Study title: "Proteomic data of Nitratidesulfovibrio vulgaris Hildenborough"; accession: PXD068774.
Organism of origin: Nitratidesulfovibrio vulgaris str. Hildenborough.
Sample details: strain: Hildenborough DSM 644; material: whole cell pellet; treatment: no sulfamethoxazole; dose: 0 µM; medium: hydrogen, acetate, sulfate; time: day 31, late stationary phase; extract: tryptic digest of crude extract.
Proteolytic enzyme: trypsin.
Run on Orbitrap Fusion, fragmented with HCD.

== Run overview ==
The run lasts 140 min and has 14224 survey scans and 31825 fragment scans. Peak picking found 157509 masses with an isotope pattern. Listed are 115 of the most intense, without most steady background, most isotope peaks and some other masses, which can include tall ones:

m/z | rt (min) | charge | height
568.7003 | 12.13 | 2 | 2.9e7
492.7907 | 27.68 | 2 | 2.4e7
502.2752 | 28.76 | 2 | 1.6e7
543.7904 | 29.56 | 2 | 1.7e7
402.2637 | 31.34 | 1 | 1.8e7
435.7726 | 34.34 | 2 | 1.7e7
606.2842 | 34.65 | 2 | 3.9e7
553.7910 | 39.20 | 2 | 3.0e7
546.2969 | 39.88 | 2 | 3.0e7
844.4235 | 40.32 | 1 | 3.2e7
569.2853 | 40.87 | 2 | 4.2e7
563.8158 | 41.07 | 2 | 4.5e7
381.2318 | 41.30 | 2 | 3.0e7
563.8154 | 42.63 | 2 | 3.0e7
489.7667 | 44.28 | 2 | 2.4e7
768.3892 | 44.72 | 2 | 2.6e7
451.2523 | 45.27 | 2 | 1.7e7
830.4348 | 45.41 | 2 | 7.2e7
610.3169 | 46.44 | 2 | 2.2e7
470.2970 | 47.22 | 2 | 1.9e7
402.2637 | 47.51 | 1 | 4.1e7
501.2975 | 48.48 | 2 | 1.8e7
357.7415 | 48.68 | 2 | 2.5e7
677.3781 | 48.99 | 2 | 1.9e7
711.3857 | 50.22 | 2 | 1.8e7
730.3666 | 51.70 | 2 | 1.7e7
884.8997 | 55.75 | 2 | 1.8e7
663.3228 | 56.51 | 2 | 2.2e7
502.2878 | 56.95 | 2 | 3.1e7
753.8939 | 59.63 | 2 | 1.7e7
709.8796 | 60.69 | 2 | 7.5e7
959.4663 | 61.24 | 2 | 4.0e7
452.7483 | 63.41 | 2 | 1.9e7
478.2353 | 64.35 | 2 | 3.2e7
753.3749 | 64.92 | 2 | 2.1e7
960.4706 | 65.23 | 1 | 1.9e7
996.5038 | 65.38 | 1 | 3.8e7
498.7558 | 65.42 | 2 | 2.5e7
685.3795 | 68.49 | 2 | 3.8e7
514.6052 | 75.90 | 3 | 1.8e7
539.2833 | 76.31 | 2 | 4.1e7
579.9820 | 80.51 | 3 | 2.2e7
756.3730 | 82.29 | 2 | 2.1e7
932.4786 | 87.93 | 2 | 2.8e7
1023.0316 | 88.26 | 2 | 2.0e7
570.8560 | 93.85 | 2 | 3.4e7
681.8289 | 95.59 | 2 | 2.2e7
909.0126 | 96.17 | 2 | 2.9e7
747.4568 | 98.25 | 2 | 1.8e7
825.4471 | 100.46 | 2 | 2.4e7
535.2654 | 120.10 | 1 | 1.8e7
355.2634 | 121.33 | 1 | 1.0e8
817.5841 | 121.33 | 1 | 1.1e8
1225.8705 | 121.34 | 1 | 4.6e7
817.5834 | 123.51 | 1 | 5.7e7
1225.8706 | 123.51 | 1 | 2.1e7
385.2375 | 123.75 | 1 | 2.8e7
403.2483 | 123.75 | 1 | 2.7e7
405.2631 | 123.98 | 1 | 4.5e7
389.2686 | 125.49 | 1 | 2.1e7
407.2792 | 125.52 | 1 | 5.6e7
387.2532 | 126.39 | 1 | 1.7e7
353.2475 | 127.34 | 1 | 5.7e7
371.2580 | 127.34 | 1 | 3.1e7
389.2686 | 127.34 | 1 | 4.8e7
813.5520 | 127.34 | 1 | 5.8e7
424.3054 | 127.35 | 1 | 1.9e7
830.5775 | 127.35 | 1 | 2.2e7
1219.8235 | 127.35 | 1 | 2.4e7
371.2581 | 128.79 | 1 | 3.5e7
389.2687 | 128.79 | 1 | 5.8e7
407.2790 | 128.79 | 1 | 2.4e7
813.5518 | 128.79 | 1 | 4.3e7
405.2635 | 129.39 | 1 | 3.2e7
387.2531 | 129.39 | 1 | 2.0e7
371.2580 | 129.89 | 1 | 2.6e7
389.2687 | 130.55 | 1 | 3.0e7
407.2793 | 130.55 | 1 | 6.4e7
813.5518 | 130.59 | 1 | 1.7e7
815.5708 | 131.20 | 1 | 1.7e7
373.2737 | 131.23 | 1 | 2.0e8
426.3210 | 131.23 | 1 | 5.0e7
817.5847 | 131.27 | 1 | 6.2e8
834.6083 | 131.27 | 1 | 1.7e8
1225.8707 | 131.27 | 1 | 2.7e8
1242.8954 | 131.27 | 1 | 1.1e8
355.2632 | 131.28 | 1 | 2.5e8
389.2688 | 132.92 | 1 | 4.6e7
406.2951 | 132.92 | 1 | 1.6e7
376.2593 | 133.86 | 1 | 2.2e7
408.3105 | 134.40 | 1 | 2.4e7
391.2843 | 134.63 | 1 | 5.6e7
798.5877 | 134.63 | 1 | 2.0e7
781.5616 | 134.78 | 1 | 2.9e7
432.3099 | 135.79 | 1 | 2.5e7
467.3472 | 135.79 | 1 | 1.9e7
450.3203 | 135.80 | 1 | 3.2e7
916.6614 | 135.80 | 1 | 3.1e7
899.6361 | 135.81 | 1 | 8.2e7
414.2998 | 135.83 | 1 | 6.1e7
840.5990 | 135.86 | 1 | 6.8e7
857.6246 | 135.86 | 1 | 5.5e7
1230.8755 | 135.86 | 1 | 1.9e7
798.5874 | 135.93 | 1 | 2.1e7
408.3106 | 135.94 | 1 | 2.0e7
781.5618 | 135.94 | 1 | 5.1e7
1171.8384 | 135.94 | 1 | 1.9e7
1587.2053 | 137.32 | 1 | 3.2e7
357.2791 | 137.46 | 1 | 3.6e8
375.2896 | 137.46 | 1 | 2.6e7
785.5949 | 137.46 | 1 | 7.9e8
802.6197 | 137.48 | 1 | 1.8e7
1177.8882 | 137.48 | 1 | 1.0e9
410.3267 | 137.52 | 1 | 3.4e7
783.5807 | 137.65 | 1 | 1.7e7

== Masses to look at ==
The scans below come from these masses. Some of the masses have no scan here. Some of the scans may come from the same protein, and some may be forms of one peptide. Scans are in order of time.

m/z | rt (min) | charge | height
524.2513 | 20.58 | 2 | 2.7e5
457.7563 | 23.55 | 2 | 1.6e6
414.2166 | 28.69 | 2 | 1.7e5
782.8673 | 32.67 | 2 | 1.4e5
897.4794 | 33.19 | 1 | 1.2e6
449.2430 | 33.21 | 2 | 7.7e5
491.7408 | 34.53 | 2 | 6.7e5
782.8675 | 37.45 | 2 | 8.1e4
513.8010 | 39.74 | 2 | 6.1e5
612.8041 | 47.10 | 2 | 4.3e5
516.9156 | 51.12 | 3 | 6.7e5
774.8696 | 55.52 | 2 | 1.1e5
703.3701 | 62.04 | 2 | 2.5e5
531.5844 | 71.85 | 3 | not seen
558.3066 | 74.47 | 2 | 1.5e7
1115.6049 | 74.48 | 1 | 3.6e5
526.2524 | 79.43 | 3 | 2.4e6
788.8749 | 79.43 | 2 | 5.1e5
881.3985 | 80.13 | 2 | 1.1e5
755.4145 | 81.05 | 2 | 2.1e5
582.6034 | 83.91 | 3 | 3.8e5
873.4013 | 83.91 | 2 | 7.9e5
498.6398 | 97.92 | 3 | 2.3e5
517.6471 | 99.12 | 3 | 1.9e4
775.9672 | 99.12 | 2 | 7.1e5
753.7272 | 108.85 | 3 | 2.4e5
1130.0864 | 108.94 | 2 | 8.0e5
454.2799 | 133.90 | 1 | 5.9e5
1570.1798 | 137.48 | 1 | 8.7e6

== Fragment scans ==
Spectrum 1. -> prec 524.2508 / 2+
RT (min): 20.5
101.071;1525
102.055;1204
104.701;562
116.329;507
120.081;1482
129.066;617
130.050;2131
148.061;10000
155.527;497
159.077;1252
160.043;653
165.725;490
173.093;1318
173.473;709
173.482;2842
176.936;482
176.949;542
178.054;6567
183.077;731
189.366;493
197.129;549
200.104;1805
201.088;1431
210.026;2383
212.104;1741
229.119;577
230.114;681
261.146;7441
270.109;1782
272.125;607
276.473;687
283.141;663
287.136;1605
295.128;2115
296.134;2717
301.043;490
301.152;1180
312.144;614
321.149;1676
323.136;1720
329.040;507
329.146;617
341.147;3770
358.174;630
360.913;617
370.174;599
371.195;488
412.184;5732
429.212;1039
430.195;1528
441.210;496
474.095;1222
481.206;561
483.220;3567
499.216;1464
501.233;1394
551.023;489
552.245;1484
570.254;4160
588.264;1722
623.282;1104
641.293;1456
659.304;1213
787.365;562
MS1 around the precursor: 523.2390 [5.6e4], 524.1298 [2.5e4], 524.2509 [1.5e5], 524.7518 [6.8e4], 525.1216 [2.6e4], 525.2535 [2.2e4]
Shortlist:
#1 EASAAASAQLE | 0.99
Fragment matches:
- 148.061: y1
- 261.146: y2
- 412.184: b5-H2O
- 570.254: b7-H2O
- 341.147: b4-H2O
- 483.220: b6-H2O
- 130.050: y1-H2O
- 200.104: int AQ
- 270.109: b3-H2O
- 212.104: int ASA-H2O
- 588.264: b7
- 287.136: int SAQ
- 430.195: b5
- 101.071: immonium Q
- 641.293: b8-H2O
- 201.088: b2
- 501.233: b6
- 173.093: a2
- 159.077: int AS
- 659.304: b8
- 102.055: a1
- 301.152: int ASAA
- 183.077: b2-H2O
- 230.114: int ASA
- 358.174: int ASAQ
- 787.365: b9
- 371.195: y3-H2O

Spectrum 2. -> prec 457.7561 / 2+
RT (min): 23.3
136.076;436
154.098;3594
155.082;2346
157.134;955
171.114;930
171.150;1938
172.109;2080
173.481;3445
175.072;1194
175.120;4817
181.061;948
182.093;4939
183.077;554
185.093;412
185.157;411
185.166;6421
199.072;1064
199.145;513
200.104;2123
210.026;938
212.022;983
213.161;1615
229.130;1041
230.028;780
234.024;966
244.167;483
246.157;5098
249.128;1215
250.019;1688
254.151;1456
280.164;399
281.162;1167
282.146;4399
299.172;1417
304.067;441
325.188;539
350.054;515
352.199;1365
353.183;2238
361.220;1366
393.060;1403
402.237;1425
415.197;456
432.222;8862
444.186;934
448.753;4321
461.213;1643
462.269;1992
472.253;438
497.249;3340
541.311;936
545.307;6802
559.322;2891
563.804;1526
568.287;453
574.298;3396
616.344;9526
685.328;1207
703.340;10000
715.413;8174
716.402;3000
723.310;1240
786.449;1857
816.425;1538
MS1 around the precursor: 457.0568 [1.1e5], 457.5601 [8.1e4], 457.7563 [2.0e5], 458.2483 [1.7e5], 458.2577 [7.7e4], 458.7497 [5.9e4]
Shortlist:
#1 QAVALGEAR | 0.99
Fragment matches:
- 616.344: y6
- 432.222: y4
- 715.413: y7
- 545.307: y5
- 246.157: y2
- 182.093: b2-H2O
- 175.120: y1
- 282.146: b3-NH3
- 448.753: p-H2O 2+
- 353.183: b4-NH3
- 200.104: b2
- 172.109: a2
- 786.449: y8
- 299.172: b3
- 352.199: b4-H2O
- 281.162: b3-H2O
- 229.130: y2-NH3
- 171.114: int AV
- 183.077: b2-NH3
- 415.197: y4-NH3
Apparently also in the isolation window: VIEINGDR, 2+, precursor 458.25. Ions: b2 213.161, y4 461.213, y5 574.298, y6 703.340, y7 816.425

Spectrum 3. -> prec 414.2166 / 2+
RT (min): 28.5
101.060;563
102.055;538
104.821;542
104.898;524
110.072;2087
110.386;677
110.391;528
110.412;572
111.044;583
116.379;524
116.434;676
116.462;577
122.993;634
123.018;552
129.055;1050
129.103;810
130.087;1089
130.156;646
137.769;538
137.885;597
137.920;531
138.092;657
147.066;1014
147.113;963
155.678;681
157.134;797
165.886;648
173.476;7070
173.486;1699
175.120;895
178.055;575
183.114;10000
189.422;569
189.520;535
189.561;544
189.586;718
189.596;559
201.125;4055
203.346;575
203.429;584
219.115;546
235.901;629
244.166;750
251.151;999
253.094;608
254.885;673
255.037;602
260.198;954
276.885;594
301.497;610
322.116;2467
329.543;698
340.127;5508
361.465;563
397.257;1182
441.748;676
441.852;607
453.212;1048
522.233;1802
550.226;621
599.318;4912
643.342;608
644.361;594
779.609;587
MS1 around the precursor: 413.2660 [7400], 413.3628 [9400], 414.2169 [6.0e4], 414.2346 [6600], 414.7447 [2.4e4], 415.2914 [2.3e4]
Shortlist:
#1 EVSDHLK | 0.45
#2 none of these | 0.55
Fragment matches:
- 340.127: int SDH
- 599.318: y5
- 201.125: a2
- 322.116: int SDH-H2O
- 110.072: immonium H
- 397.257: y3
- 130.087: y1-NH3
- 453.212: int SDHL
- 147.113: y1
- 260.198: y2
- 129.103: y1-H2O
- 550.226: b5-H2O
- 102.055: a1

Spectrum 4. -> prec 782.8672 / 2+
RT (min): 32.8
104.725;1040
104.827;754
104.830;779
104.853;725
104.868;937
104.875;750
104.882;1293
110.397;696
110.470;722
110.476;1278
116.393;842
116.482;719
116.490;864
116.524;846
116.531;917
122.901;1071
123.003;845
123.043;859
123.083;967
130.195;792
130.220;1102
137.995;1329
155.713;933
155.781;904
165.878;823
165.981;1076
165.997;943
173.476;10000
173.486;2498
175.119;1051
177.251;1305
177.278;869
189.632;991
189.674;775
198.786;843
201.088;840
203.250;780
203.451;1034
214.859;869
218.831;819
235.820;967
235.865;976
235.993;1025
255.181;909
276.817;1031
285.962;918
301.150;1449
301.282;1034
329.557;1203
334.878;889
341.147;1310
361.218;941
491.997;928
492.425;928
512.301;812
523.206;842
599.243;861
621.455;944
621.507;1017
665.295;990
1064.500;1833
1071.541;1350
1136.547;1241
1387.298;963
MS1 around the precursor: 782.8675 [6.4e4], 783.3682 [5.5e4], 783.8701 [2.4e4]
Shortlist:
#1 EASAAASAQLEDM(ox)VR | 0.90
Fragment matches:
- 1064.500: y9
- 1071.541: y10-CH4SO
- 341.147: b4-H2O
- 175.119: y1
- 665.295: y5
- 201.088: b2

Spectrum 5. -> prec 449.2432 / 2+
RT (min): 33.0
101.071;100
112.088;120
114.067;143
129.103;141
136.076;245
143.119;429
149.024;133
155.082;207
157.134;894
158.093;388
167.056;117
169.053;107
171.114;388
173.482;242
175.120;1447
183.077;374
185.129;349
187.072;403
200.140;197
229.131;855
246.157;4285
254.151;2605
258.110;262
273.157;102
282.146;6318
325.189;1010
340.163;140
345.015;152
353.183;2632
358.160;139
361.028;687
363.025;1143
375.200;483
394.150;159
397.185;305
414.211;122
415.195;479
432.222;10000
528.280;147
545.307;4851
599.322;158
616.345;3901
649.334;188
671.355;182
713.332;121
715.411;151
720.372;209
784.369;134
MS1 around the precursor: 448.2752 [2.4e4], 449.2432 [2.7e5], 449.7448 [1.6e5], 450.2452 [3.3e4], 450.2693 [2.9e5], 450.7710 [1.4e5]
Compared with scan 2, this peptide measures about 17.03 Da lighter. The peaks in common include that scan's y1, y2, y4, y5, y6 and y7. Moved by the same mass: that scan's b2 to 183.077, b3 to 282.146.
Shortlist:
#1 (pyro)-QAVALGEAR | 0.99
Fragment matches:
- 432.222: y4
- 282.146: b3
- 545.307: y5
- 246.157: y2
- 616.345: y6
- 353.183: b4
- 254.151: a3
- 175.120: y1
- 325.189: a4
- 157.134: int AL-CO
- 229.131: y2-NH3
- 375.200: y3
- 415.195: y4-NH3
- 143.119: int AV-CO
- 187.072: int GE
- 158.093: y1-NH3
- 171.114: int AV
- 183.077: b2
- 185.129: int AL
- 258.110: int GEA
- 155.082: a2
- 599.322: y6-NH3
- 715.411: y7
- 528.280: y5-NH3
- 414.211: y4-H2O
- 112.088: immonium R-NH3
- 273.157: y5 2+
- 101.071: immonium Q

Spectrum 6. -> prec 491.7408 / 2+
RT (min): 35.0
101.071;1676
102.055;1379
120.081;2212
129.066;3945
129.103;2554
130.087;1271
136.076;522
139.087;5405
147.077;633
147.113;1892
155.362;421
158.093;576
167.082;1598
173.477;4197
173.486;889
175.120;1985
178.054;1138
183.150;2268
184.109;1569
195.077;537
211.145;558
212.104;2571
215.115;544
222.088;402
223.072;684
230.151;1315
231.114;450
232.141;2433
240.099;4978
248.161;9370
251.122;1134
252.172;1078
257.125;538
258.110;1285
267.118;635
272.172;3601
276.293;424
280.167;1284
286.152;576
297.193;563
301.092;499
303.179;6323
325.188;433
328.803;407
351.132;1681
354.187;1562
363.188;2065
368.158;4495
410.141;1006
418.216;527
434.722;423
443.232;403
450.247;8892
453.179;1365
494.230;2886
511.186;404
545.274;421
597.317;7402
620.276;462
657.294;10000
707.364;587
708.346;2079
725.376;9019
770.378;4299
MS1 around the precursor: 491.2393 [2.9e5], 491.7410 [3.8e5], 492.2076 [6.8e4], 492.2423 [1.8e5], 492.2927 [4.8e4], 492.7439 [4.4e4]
Shortlist:
#1 EQQFFAGR | 0.99
Fragment matches:
- 725.376: y6
- 450.247: y4
- 597.317: y5
- 303.179: y3
- 240.099: b2-H2O
- 368.158: b3-H2O
- 129.066: int AG
- 232.141: y2
- 120.081: immonium F
- 708.346: y6-NH3
- 363.188: y6 2+
- 175.120: y1
- 101.071: immonium Q
- 102.055: a1
- 258.110: b2
- 158.093: y1-NH3
- 286.152: y3-NH3
- 215.115: y2-NH3
- 257.125: int QQ

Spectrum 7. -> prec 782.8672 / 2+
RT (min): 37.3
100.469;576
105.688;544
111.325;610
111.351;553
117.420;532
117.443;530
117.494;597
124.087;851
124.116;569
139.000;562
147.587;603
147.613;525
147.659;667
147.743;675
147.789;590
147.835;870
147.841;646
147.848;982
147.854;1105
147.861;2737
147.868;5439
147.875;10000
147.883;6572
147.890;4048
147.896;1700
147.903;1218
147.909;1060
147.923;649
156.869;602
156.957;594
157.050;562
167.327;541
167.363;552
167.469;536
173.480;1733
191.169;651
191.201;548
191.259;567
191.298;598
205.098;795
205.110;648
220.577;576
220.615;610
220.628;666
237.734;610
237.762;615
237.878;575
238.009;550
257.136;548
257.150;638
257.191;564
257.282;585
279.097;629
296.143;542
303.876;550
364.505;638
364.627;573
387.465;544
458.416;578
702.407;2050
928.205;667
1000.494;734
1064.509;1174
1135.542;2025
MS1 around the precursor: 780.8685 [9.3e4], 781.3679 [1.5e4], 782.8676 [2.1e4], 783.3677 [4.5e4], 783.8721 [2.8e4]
Shortlist:
#1 EASAAASAQLEDM(ox)VR | 0.60
#2 none of these | 0.40
Fragment matches:
- 1135.542: y10
- 1064.509: y9

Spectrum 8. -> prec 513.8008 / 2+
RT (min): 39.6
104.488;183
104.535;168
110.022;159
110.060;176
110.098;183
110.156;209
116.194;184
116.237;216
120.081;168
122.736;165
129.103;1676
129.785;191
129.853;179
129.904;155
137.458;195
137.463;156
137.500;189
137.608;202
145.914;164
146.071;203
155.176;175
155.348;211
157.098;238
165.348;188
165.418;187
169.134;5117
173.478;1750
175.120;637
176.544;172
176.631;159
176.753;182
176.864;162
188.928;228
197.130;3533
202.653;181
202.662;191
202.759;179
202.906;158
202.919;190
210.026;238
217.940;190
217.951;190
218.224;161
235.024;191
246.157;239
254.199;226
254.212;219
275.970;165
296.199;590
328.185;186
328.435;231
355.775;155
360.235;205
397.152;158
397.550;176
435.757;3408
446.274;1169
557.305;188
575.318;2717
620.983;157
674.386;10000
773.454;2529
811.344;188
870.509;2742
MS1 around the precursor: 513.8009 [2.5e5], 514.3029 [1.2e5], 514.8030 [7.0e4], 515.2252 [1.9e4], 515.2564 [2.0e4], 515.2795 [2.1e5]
Shortlist:
#1 GVPVVETVAR | 0.99
Fragment matches:
- 674.386: y6
- 169.134: int VP-CO
- 197.130: int VP
- 435.757: y8 2+
- 870.509: y8
- 575.318: y5
- 773.454: y7
- 129.103: a2
- 446.274: y4
- 175.120: y1
- 296.199: int VPV
- 246.157: y2
- 157.098: b2
- 557.305: y5-H2O
- 328.185: int VVE

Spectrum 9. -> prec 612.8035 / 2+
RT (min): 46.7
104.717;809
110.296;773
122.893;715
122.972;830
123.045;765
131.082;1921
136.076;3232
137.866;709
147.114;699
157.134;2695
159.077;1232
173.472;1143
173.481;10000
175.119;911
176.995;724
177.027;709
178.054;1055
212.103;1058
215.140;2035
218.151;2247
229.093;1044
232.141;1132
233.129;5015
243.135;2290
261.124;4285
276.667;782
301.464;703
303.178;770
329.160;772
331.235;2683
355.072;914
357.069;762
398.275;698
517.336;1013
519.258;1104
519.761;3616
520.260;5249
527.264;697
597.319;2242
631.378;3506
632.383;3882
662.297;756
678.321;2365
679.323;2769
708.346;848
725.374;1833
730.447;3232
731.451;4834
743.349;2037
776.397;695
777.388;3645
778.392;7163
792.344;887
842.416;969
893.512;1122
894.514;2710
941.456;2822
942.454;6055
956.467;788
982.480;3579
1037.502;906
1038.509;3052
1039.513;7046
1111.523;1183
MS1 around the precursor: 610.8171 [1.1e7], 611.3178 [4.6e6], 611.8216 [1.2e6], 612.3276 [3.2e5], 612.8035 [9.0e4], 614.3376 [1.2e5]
Against scan 6, the neutral mass is about 242.13 Da heavier. The peaks in common include scan 6's y1, y2, y3, y5 and y6.
Shortlist:
#1 IEEQQFFAGR | 0.90
Fragment matches:
- 982.480: y8
- 243.135: b2
- 597.319: y5
- 215.140: a2
- 725.374: y6
- 1111.523: y9
- 232.141: y2
- 175.119: y1
- 708.346: y6-NH3
- 303.178: y3

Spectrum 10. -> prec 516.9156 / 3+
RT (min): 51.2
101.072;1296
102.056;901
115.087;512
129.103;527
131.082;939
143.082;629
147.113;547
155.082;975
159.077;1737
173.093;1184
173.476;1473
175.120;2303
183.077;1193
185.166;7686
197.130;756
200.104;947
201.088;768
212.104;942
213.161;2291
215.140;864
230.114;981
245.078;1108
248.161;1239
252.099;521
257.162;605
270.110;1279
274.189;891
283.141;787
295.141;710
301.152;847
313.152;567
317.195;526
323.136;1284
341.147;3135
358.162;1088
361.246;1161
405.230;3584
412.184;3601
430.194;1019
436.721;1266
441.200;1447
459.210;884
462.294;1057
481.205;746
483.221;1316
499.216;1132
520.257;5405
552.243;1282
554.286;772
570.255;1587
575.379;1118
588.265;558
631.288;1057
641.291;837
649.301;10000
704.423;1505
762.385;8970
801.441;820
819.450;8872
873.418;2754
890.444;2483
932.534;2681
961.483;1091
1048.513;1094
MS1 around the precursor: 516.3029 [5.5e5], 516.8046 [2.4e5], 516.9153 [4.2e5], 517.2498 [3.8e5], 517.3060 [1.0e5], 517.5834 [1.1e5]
Against scan 4, this peptide measures about 15.99 Da lighter. Shared peaks include that scan's b2 and y1. Shifted by that mass: scan 4's y5 to 649.301, y9 to 1048.513.
Shortlist:
#1 EASAAASAQLEDMVR | 0.99
Fragment matches:
- 649.301: y5
- 762.385: y6
- 520.257: y4
- 412.184: b5-H2O
- 405.230: y3
- 341.147: b4-H2O
- 873.418: y7-NH3
- 890.444: y7
- 175.120: y1
- 159.077: int AS
- 570.255: b7-H2O
- 483.221: b6-H2O
- 101.072: immonium Q
- 270.110: b3-H2O
- 436.721: y7-H2O 2+
- 183.077: b2-H2O
- 173.093: a2
- 245.078: int ED
- 1048.513: y9
- 961.483: y8
- 358.162: int LED
- 631.288: y5-H2O
- 430.194: b5
- 230.114: int ASA
- 200.104: int AQ
- 212.104: int ASA-H2O
- 131.082: int AS-CO
- 102.056: a1
- 274.189: y2
- 301.152: int ASAA
- 641.291: b8-H2O
- 201.088: b2
- 143.082: int AA
- 257.162: y2-NH3
- 588.265: b7
- 115.087: int AA-CO
Apparently also in the isolation window: VLDELTLTK, 2+, precursor 516.30. Ions: y1 147.113, b2 213.161, y2 248.161, y3 361.246, y4 462.294, y5 575.379, y6 704.423, y7 819.450, y8 932.534

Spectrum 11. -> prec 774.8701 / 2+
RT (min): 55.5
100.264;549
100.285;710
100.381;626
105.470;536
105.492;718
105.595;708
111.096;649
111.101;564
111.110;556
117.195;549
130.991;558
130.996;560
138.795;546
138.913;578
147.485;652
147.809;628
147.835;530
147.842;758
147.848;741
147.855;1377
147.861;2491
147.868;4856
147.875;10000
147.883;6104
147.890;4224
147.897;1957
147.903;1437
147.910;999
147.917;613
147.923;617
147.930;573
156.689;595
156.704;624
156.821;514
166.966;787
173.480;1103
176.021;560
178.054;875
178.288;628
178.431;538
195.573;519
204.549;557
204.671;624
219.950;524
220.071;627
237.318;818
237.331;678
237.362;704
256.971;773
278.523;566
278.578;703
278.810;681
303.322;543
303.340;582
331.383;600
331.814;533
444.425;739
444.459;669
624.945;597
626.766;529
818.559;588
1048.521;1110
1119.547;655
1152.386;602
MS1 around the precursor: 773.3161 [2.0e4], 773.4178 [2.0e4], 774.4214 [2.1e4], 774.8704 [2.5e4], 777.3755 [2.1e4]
Shortlist:
#1 EASAAASAQLEDMVR | 0.60
#2 none of these | 0.40
Fragment matches:
- 1048.521: y9
- 1119.547: y10

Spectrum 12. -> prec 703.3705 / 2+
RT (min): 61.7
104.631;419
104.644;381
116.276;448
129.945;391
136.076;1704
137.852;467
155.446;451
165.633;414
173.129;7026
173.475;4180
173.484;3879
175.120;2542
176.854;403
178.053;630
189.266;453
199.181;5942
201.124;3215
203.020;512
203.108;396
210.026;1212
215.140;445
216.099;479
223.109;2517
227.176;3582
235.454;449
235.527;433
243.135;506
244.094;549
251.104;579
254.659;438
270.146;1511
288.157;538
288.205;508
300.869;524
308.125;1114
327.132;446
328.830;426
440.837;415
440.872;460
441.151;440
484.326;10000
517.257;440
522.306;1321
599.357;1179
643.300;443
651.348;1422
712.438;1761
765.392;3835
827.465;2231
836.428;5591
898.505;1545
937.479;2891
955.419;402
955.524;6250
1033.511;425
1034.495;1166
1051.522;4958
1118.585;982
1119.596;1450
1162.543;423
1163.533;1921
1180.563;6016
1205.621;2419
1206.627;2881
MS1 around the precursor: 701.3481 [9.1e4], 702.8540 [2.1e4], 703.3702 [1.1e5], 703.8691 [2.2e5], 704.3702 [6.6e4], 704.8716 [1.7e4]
Shortlist:
#1 SISYGADLDPVIR | 0.99
Fragment matches:
- 484.326: y4
- 173.129: a2
- 955.524: y9
- 201.124: b2
- 1206.627: y11 M+1
- 175.120: y1
- 1205.621: y11
- 827.465: y7
- 712.438: y6
- 136.076: immonium Y
- 898.505: y8
- 270.146: b3-H2O
- 651.348: y12-NH3 2+
- 599.357: y5
- 308.125: int SYG
- 1118.585: y10
- 244.094: int GAD
- 288.157: b3
- 288.205: y2

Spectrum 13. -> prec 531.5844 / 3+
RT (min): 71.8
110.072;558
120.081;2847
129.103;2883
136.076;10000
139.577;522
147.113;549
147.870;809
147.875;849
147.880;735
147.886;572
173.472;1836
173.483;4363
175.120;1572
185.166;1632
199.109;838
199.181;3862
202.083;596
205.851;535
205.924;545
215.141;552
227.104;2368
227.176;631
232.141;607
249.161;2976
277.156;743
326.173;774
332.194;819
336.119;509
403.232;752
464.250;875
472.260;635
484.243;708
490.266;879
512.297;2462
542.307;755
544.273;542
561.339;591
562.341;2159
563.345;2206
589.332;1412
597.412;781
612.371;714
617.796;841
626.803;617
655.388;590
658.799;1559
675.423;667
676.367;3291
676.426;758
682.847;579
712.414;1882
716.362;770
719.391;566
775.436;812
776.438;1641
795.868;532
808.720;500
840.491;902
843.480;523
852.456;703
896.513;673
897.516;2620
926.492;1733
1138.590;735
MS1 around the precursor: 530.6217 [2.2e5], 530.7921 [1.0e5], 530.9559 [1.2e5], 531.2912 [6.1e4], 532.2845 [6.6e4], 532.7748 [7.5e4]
Shortlist:
#1 YLESDEHIM(ox)NLGR | 0.90
Fragment matches:
- 136.076: immonium Y
- 249.161: a2
- 175.120: y1
- 658.799: y11 2+
- 542.307: y5-CH4SO
- 277.156: b2
- 484.243: y8-H2O 2+
- 626.803: y11-CH4SO 2+
- 232.141: y2
- 655.388: y6-CH4SO
- 719.391: y6
- 110.072: immonium H

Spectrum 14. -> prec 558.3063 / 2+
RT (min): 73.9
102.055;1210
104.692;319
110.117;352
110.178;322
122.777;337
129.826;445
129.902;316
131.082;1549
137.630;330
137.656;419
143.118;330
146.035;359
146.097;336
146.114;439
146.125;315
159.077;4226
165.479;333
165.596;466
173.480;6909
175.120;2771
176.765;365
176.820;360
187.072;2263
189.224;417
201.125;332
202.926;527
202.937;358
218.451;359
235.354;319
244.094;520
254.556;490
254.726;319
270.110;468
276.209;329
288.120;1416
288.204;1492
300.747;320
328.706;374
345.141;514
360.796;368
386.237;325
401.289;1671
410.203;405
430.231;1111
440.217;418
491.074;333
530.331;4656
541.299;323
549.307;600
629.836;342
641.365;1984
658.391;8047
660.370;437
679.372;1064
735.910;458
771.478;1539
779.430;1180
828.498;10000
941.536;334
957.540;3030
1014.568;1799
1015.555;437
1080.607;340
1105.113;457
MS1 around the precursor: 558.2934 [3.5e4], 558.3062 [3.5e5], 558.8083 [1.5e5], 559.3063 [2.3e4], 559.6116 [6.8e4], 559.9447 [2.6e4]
Shortlist:
#1 TGEGLQELLR | 0.99
Fragment matches:
- 828.498: y7
- 658.391: y5
- 530.331: y4
- 159.077: b2
- 957.540: y8
- 175.120: y1
- 187.072: int GE
- 641.365: y5-NH3
- 1014.568: y9
- 401.289: y3
- 131.082: a2
- 771.478: y6
- 288.204: y2
- 288.120: b3
- 102.055: immonium E
- 549.307: p-H2O 2+
- 244.094: int GEG
- 345.141: b4
- 270.110: b3-H2O
- 440.217: b5-H2O
- 386.237: y6 2+

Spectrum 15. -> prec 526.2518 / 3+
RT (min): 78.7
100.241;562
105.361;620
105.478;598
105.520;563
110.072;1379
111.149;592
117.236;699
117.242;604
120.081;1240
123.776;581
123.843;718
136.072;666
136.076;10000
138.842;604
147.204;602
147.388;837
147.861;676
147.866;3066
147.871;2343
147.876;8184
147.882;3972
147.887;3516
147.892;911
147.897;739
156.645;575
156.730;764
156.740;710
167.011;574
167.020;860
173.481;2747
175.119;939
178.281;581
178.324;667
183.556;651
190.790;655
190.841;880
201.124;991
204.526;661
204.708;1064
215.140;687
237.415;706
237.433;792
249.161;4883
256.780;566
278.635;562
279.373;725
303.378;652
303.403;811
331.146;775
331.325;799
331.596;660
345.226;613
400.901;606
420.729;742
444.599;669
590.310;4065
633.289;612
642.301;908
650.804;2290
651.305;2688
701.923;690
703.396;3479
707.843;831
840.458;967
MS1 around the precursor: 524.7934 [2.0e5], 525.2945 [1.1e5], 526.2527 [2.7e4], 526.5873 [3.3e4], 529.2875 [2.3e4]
Relative to scan 13, this peptide measures about 16.00 Da lighter. The peaks in common include that scan's y1. Shifted by that mass, divided by the ion's charge: scan 13's y6 to 703.396, y11 2+ to 650.804.
Shortlist:
#1 YLESDEHIMNLGR | 0.99
Fragment matches:
- 136.076: immonium Y
- 249.161: a2
- 590.310: y5
- 703.396: y6
- 651.305: y11 2+ M+1
- 650.804: y11 2+
- 110.072: immonium H
- 840.458: y7
- 175.119: y1
- 420.729: y7 2+
- 345.226: y3

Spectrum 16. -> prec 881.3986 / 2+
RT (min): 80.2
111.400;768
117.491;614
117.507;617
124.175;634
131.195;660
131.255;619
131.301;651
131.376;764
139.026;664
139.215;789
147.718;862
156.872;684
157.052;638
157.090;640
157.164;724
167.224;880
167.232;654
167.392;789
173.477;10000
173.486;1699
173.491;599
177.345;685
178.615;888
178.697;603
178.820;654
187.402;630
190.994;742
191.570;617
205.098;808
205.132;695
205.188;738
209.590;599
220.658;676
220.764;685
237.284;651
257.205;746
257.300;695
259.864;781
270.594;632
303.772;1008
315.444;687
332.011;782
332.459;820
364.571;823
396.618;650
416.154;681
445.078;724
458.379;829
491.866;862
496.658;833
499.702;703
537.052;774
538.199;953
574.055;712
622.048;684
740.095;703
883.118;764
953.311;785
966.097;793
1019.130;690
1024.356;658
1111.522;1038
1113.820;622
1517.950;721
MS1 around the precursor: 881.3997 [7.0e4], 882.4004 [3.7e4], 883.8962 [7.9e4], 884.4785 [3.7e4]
Shortlist:
#1 M(ox)ENFIEEQQFFAGR | 0.60
#2 none of these | 0.40
Fragment matches:
- 1111.522: y9
- 538.199: b4

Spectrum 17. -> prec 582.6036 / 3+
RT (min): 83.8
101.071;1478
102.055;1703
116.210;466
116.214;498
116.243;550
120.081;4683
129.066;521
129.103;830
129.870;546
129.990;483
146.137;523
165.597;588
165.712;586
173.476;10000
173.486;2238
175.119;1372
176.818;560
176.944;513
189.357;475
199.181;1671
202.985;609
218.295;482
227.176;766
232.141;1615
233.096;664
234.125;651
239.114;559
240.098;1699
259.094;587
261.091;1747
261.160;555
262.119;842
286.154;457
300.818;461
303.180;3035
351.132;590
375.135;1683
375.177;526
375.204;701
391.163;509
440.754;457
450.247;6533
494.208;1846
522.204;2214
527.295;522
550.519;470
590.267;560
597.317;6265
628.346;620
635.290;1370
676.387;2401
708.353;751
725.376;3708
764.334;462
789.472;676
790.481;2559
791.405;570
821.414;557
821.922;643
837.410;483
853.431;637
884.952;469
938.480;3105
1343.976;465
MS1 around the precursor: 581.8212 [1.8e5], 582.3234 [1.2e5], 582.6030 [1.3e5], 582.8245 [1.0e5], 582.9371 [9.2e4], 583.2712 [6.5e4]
Compared with scan 9, the neutral mass is about 521.20 Da heavier. Recurring here: that scan's y1, y2, y3, y5 and y6. Shifted by that mass: that scan's b2 to 764.334 (b6 here).
Shortlist:
#1 MENFIEEQQFFAGR | 0.99
Fragment matches:
- 450.247: y4
- 597.317: y5
- 120.081: immonium F
- 725.376: y6
- 303.180: y3
- 522.204: b4
- 494.208: a4
- 261.091: b2
- 102.055: immonium E
- 375.135: b3
- 232.141: y2
- 101.071: immonium Q
- 175.119: y1
- 635.290: b5
- 262.119: int NF
- 708.353: y6-NH3
- 375.204: int NFI
- 233.096: a2
- 234.125: int NF-CO
- 853.431: y7
- 259.094: int EE
- 261.160: int FI
- 129.066: int AG
- 391.163: int ENF
- 764.334: b6
- 286.154: y3-NH3
Apparently also in the isolation window: ILFYTGVSHK, 2+, precursor 582.82. Ions: b2 227.176, y5 527.295, y6 628.346, y7 791.405, y8 938.480

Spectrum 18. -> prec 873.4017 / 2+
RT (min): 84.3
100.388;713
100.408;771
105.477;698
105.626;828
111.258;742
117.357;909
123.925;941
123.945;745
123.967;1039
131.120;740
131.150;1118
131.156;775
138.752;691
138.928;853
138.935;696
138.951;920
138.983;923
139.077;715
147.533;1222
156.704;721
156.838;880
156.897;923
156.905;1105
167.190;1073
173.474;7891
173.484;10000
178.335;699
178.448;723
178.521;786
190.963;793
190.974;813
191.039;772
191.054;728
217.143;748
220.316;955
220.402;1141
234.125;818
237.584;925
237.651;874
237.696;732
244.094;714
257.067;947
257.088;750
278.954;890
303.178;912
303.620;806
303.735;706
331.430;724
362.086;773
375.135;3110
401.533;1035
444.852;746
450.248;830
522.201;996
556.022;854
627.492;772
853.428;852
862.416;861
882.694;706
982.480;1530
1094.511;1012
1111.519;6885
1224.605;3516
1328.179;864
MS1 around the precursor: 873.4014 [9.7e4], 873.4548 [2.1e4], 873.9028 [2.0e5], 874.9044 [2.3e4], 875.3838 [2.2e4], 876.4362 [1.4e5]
Same neutral mass as scan 17, in a different charge state. Recurring here: scan 17's b3, b4, y3, y4 and y7.
Shortlist:
#1 MENFIEEQQFFAGR | 0.99
Fragment matches:
- 1111.519: y9
- 1224.605: y10
- 375.135: b3
- 982.480: y8
- 522.201: b4
- 303.178: y3
- 853.428: y7
- 450.248: y4

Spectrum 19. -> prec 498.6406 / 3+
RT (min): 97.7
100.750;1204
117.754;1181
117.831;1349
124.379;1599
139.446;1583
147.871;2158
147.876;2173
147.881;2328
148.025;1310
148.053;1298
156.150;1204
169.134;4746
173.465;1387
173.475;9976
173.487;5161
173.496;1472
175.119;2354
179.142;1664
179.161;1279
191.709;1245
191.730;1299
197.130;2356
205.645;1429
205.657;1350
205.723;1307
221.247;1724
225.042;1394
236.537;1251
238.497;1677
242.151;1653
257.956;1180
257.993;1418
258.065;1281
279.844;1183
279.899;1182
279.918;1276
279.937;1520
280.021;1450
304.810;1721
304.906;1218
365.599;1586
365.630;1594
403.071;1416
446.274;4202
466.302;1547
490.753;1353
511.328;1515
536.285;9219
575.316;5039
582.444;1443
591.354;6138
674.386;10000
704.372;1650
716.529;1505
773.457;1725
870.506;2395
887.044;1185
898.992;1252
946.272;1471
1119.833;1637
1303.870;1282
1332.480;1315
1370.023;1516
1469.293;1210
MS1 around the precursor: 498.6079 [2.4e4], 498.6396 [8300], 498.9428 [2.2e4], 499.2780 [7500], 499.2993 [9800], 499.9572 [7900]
Relative to scan 8, the neutral mass is about 467.31 Da heavier. Shared peaks include scan 8's y1, y4, y5, y6, y7 and y8.
Shortlist:
#1 LAGLLGVPVVETVAR | 0.99
Fragment matches:
- 674.386: y6
- 575.316: y5
- 446.274: y4
- 870.506: y8
- 175.119: y1
- 773.457: y7
- 242.151: b3

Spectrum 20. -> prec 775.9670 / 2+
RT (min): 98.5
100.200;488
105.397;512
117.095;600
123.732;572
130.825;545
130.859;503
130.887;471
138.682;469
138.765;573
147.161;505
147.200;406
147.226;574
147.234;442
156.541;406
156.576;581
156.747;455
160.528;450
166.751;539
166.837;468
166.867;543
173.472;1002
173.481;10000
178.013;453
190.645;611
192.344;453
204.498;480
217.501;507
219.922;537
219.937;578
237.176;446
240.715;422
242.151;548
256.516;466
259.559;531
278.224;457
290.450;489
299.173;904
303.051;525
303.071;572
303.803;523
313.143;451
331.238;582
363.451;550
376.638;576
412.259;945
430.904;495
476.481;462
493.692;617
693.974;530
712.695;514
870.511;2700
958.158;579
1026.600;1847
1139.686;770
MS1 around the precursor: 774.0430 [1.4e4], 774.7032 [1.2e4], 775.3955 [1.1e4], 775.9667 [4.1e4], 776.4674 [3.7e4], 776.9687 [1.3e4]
Shortlist:
#1 (cam)-LAGLLGVPVVETVAR | 0.40
#2 none of these | 0.60
Fragment matches:
- 870.511: y8
- 1026.600: y10
- 412.259: b4
- 299.173: b3
- 1139.686: y11
- 242.151: b2

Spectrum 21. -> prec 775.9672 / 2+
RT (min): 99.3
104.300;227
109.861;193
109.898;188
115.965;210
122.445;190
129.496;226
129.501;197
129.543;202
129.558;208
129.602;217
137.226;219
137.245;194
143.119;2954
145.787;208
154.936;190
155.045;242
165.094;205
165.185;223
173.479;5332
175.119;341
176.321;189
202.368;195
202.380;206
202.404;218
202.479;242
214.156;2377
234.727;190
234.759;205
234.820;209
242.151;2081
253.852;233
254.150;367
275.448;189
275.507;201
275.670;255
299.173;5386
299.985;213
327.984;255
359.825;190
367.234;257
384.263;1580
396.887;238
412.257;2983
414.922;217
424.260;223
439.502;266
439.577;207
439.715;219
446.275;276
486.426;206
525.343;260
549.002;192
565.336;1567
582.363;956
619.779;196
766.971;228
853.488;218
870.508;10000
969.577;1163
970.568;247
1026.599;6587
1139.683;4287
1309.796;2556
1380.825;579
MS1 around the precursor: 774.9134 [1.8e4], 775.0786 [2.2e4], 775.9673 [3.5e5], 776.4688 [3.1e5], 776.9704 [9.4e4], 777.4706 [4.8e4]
Against scan 19, the neutral mass is about 57.02 Da heavier. The peaks in common include that scan's y1, y4 and y8. Shifted by that mass: scan 19's b3 to 299.173.
Shortlist:
#1 (cam)-LAGLLGVPVVETVAR | 0.85
#2 none of these | 0.15
Fragment matches:
- 870.508: y8
- 1026.599: y10
- 299.173: b3
- 1139.683: y11
- 412.257: b4
- 143.119: a1
- 1309.796: y13
- 214.156: a2
- 242.151: b2
- 384.263: a4
- 969.577: y9
- 582.363: b6
- 1380.825: y14
- 254.150: int GVP
- 175.119: y1
- 446.275: y4
- 525.343: b5
- 367.234: int LGVP
- 766.971: p-H2O 2+
- 853.488: y8-NH3

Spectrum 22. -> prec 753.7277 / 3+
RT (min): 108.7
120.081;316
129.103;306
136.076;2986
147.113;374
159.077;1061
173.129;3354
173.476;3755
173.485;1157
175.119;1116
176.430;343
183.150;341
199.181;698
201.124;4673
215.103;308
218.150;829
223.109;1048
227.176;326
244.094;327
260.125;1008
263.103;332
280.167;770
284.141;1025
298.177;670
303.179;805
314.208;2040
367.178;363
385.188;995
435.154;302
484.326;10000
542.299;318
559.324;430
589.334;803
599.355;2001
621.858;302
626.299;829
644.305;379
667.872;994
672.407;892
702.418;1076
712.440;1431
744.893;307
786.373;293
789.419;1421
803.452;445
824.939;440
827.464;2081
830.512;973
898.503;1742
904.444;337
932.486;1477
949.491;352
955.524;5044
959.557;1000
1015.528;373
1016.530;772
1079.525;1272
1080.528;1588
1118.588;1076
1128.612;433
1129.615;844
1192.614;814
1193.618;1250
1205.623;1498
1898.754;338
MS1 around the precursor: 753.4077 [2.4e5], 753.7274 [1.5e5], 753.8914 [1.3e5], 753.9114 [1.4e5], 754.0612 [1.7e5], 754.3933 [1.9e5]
Against scan 12, the neutral mass is about 853.43 Da heavier. The peaks in common include scan 12's y4, y5, y6, y7, y8, y9, y10 and y11.
Shortlist:
#1 SATPWTPLSISYGADLDPVIR | 0.99
Fragment matches:
- 484.326: y4
- 955.524: y9
- 136.076: immonium Y
- 827.464: y7
- 599.355: y5
- 898.503: y8
- 1205.623: y11
- 712.440: y6
- 175.119: y1
- 1118.588: y10
- 159.077: b2
- 284.141: int PW
- 260.125: b3
- 385.188: int TPW
- 626.299: b6-H2O
- 280.167: int PLS-H2O
- 298.177: int PLS
- 644.305: b6
- 367.178: int TPW-H2O
- 244.094: int GAD
Apparently also in the isolation window: TVILM(ox)EMINNIAK, 2+, precursor 753.41. Ions: y1 147.113, b2 201.124, y2 218.150, b3 314.208, y5 559.324, y6 672.407, y7 803.452, y8 932.486, y9 1079.525, y10 1192.614

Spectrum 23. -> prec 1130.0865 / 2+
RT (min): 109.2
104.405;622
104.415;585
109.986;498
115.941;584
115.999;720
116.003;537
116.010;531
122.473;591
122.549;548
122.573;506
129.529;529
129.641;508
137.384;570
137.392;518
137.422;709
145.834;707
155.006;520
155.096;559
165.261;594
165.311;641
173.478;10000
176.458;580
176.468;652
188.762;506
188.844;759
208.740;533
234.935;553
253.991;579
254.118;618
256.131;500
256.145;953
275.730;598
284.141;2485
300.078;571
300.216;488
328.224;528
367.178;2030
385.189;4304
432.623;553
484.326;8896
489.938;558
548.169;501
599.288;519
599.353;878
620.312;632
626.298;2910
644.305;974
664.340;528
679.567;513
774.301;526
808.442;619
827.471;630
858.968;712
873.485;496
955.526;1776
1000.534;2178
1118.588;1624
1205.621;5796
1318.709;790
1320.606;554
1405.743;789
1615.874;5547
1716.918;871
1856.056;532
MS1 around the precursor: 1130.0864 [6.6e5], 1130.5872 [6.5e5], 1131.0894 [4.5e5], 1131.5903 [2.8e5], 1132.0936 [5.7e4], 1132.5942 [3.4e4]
Same neutral mass as scan 22, at another charge. The peaks in common include that scan's b6, y4, y5, y7, y9, y10 and y11.
Shortlist:
#1 SATPWTPLSISYGADLDPVIR | 0.99
Fragment matches:
- 484.326: y4
- 1205.621: y11
- 1615.874: y15
- 385.189: int TPW
- 626.298: b6-H2O
- 284.141: int PW
- 1000.534: y18 2+
- 367.178: int TPW-H2O
- 955.526: y9
- 1118.588: y10
- 644.305: b6
- 256.145: int PW-CO
- 599.353: y5
- 1716.918: y16
- 1318.709: y12
- 1405.743: y13
- 858.968: y16 2+
- 827.471: y7
- 808.442: y15 2+

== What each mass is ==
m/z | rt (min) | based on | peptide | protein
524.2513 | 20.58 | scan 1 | EASAAASAQLE | feoB
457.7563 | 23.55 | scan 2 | QAVALGEAR | feoB
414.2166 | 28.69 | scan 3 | EVSDHLK (only a guess) | feoB, if the peptide is right
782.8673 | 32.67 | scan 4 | EASAAASAQLEDM(ox)VR | feoB
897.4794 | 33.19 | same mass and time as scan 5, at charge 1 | (pyro)-QAVALGEAR | feoB
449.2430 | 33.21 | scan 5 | (pyro)-QAVALGEAR | feoB
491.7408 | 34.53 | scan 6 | EQQFFAGR | feoB
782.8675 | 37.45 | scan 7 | EASAAASAQLEDM(ox)VR (uncertain) | feoB, if the peptide is right
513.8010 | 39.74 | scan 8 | GVPVVETVAR | feoB
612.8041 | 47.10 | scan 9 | IEEQQFFAGR | feoB
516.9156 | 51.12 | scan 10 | EASAAASAQLEDMVR | feoB
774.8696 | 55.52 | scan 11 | EASAAASAQLEDMVR (uncertain) | feoB, if the peptide is right
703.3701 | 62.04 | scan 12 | SISYGADLDPVIR | feoB
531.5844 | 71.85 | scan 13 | YLESDEHIM(ox)NLGR | feoB
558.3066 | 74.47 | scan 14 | TGEGLQELLR | feoB
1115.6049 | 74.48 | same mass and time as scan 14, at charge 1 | TGEGLQELLR | feoB
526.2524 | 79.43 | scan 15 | YLESDEHIMNLGR | feoB
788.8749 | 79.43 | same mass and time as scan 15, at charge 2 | YLESDEHIMNLGR | feoB
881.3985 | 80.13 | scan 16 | M(ox)ENFIEEQQFFAGR (uncertain) | feoB, if the peptide is right
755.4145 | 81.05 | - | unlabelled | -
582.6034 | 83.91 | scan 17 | MENFIEEQQFFAGR | feoB
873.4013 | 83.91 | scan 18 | MENFIEEQQFFAGR | feoB
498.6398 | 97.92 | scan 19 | LAGLLGVPVVETVAR | feoB
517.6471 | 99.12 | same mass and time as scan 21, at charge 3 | (cam)-LAGLLGVPVVETVAR | feoB
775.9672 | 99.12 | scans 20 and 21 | (cam)-LAGLLGVPVVETVAR | feoB
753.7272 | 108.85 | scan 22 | SATPWTPLSISYGADLDPVIR | feoB
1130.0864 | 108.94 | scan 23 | SATPWTPLSISYGADLDPVIR | feoB
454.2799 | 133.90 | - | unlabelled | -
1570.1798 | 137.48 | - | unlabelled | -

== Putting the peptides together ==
- Scans 1, 2, 4, 5, 6, 8, 9, 10, 12, 13, 14, 15, 17, 18, 19, 21, 22 and 23: 12 peptides of Ferrous iron transport protein B (feoB, Q728N2). These scans cover residues 134-188, 190-203 and 213-240 of its 732 residues. Scans 3, 7, 11, 16 and 20 may belong here too.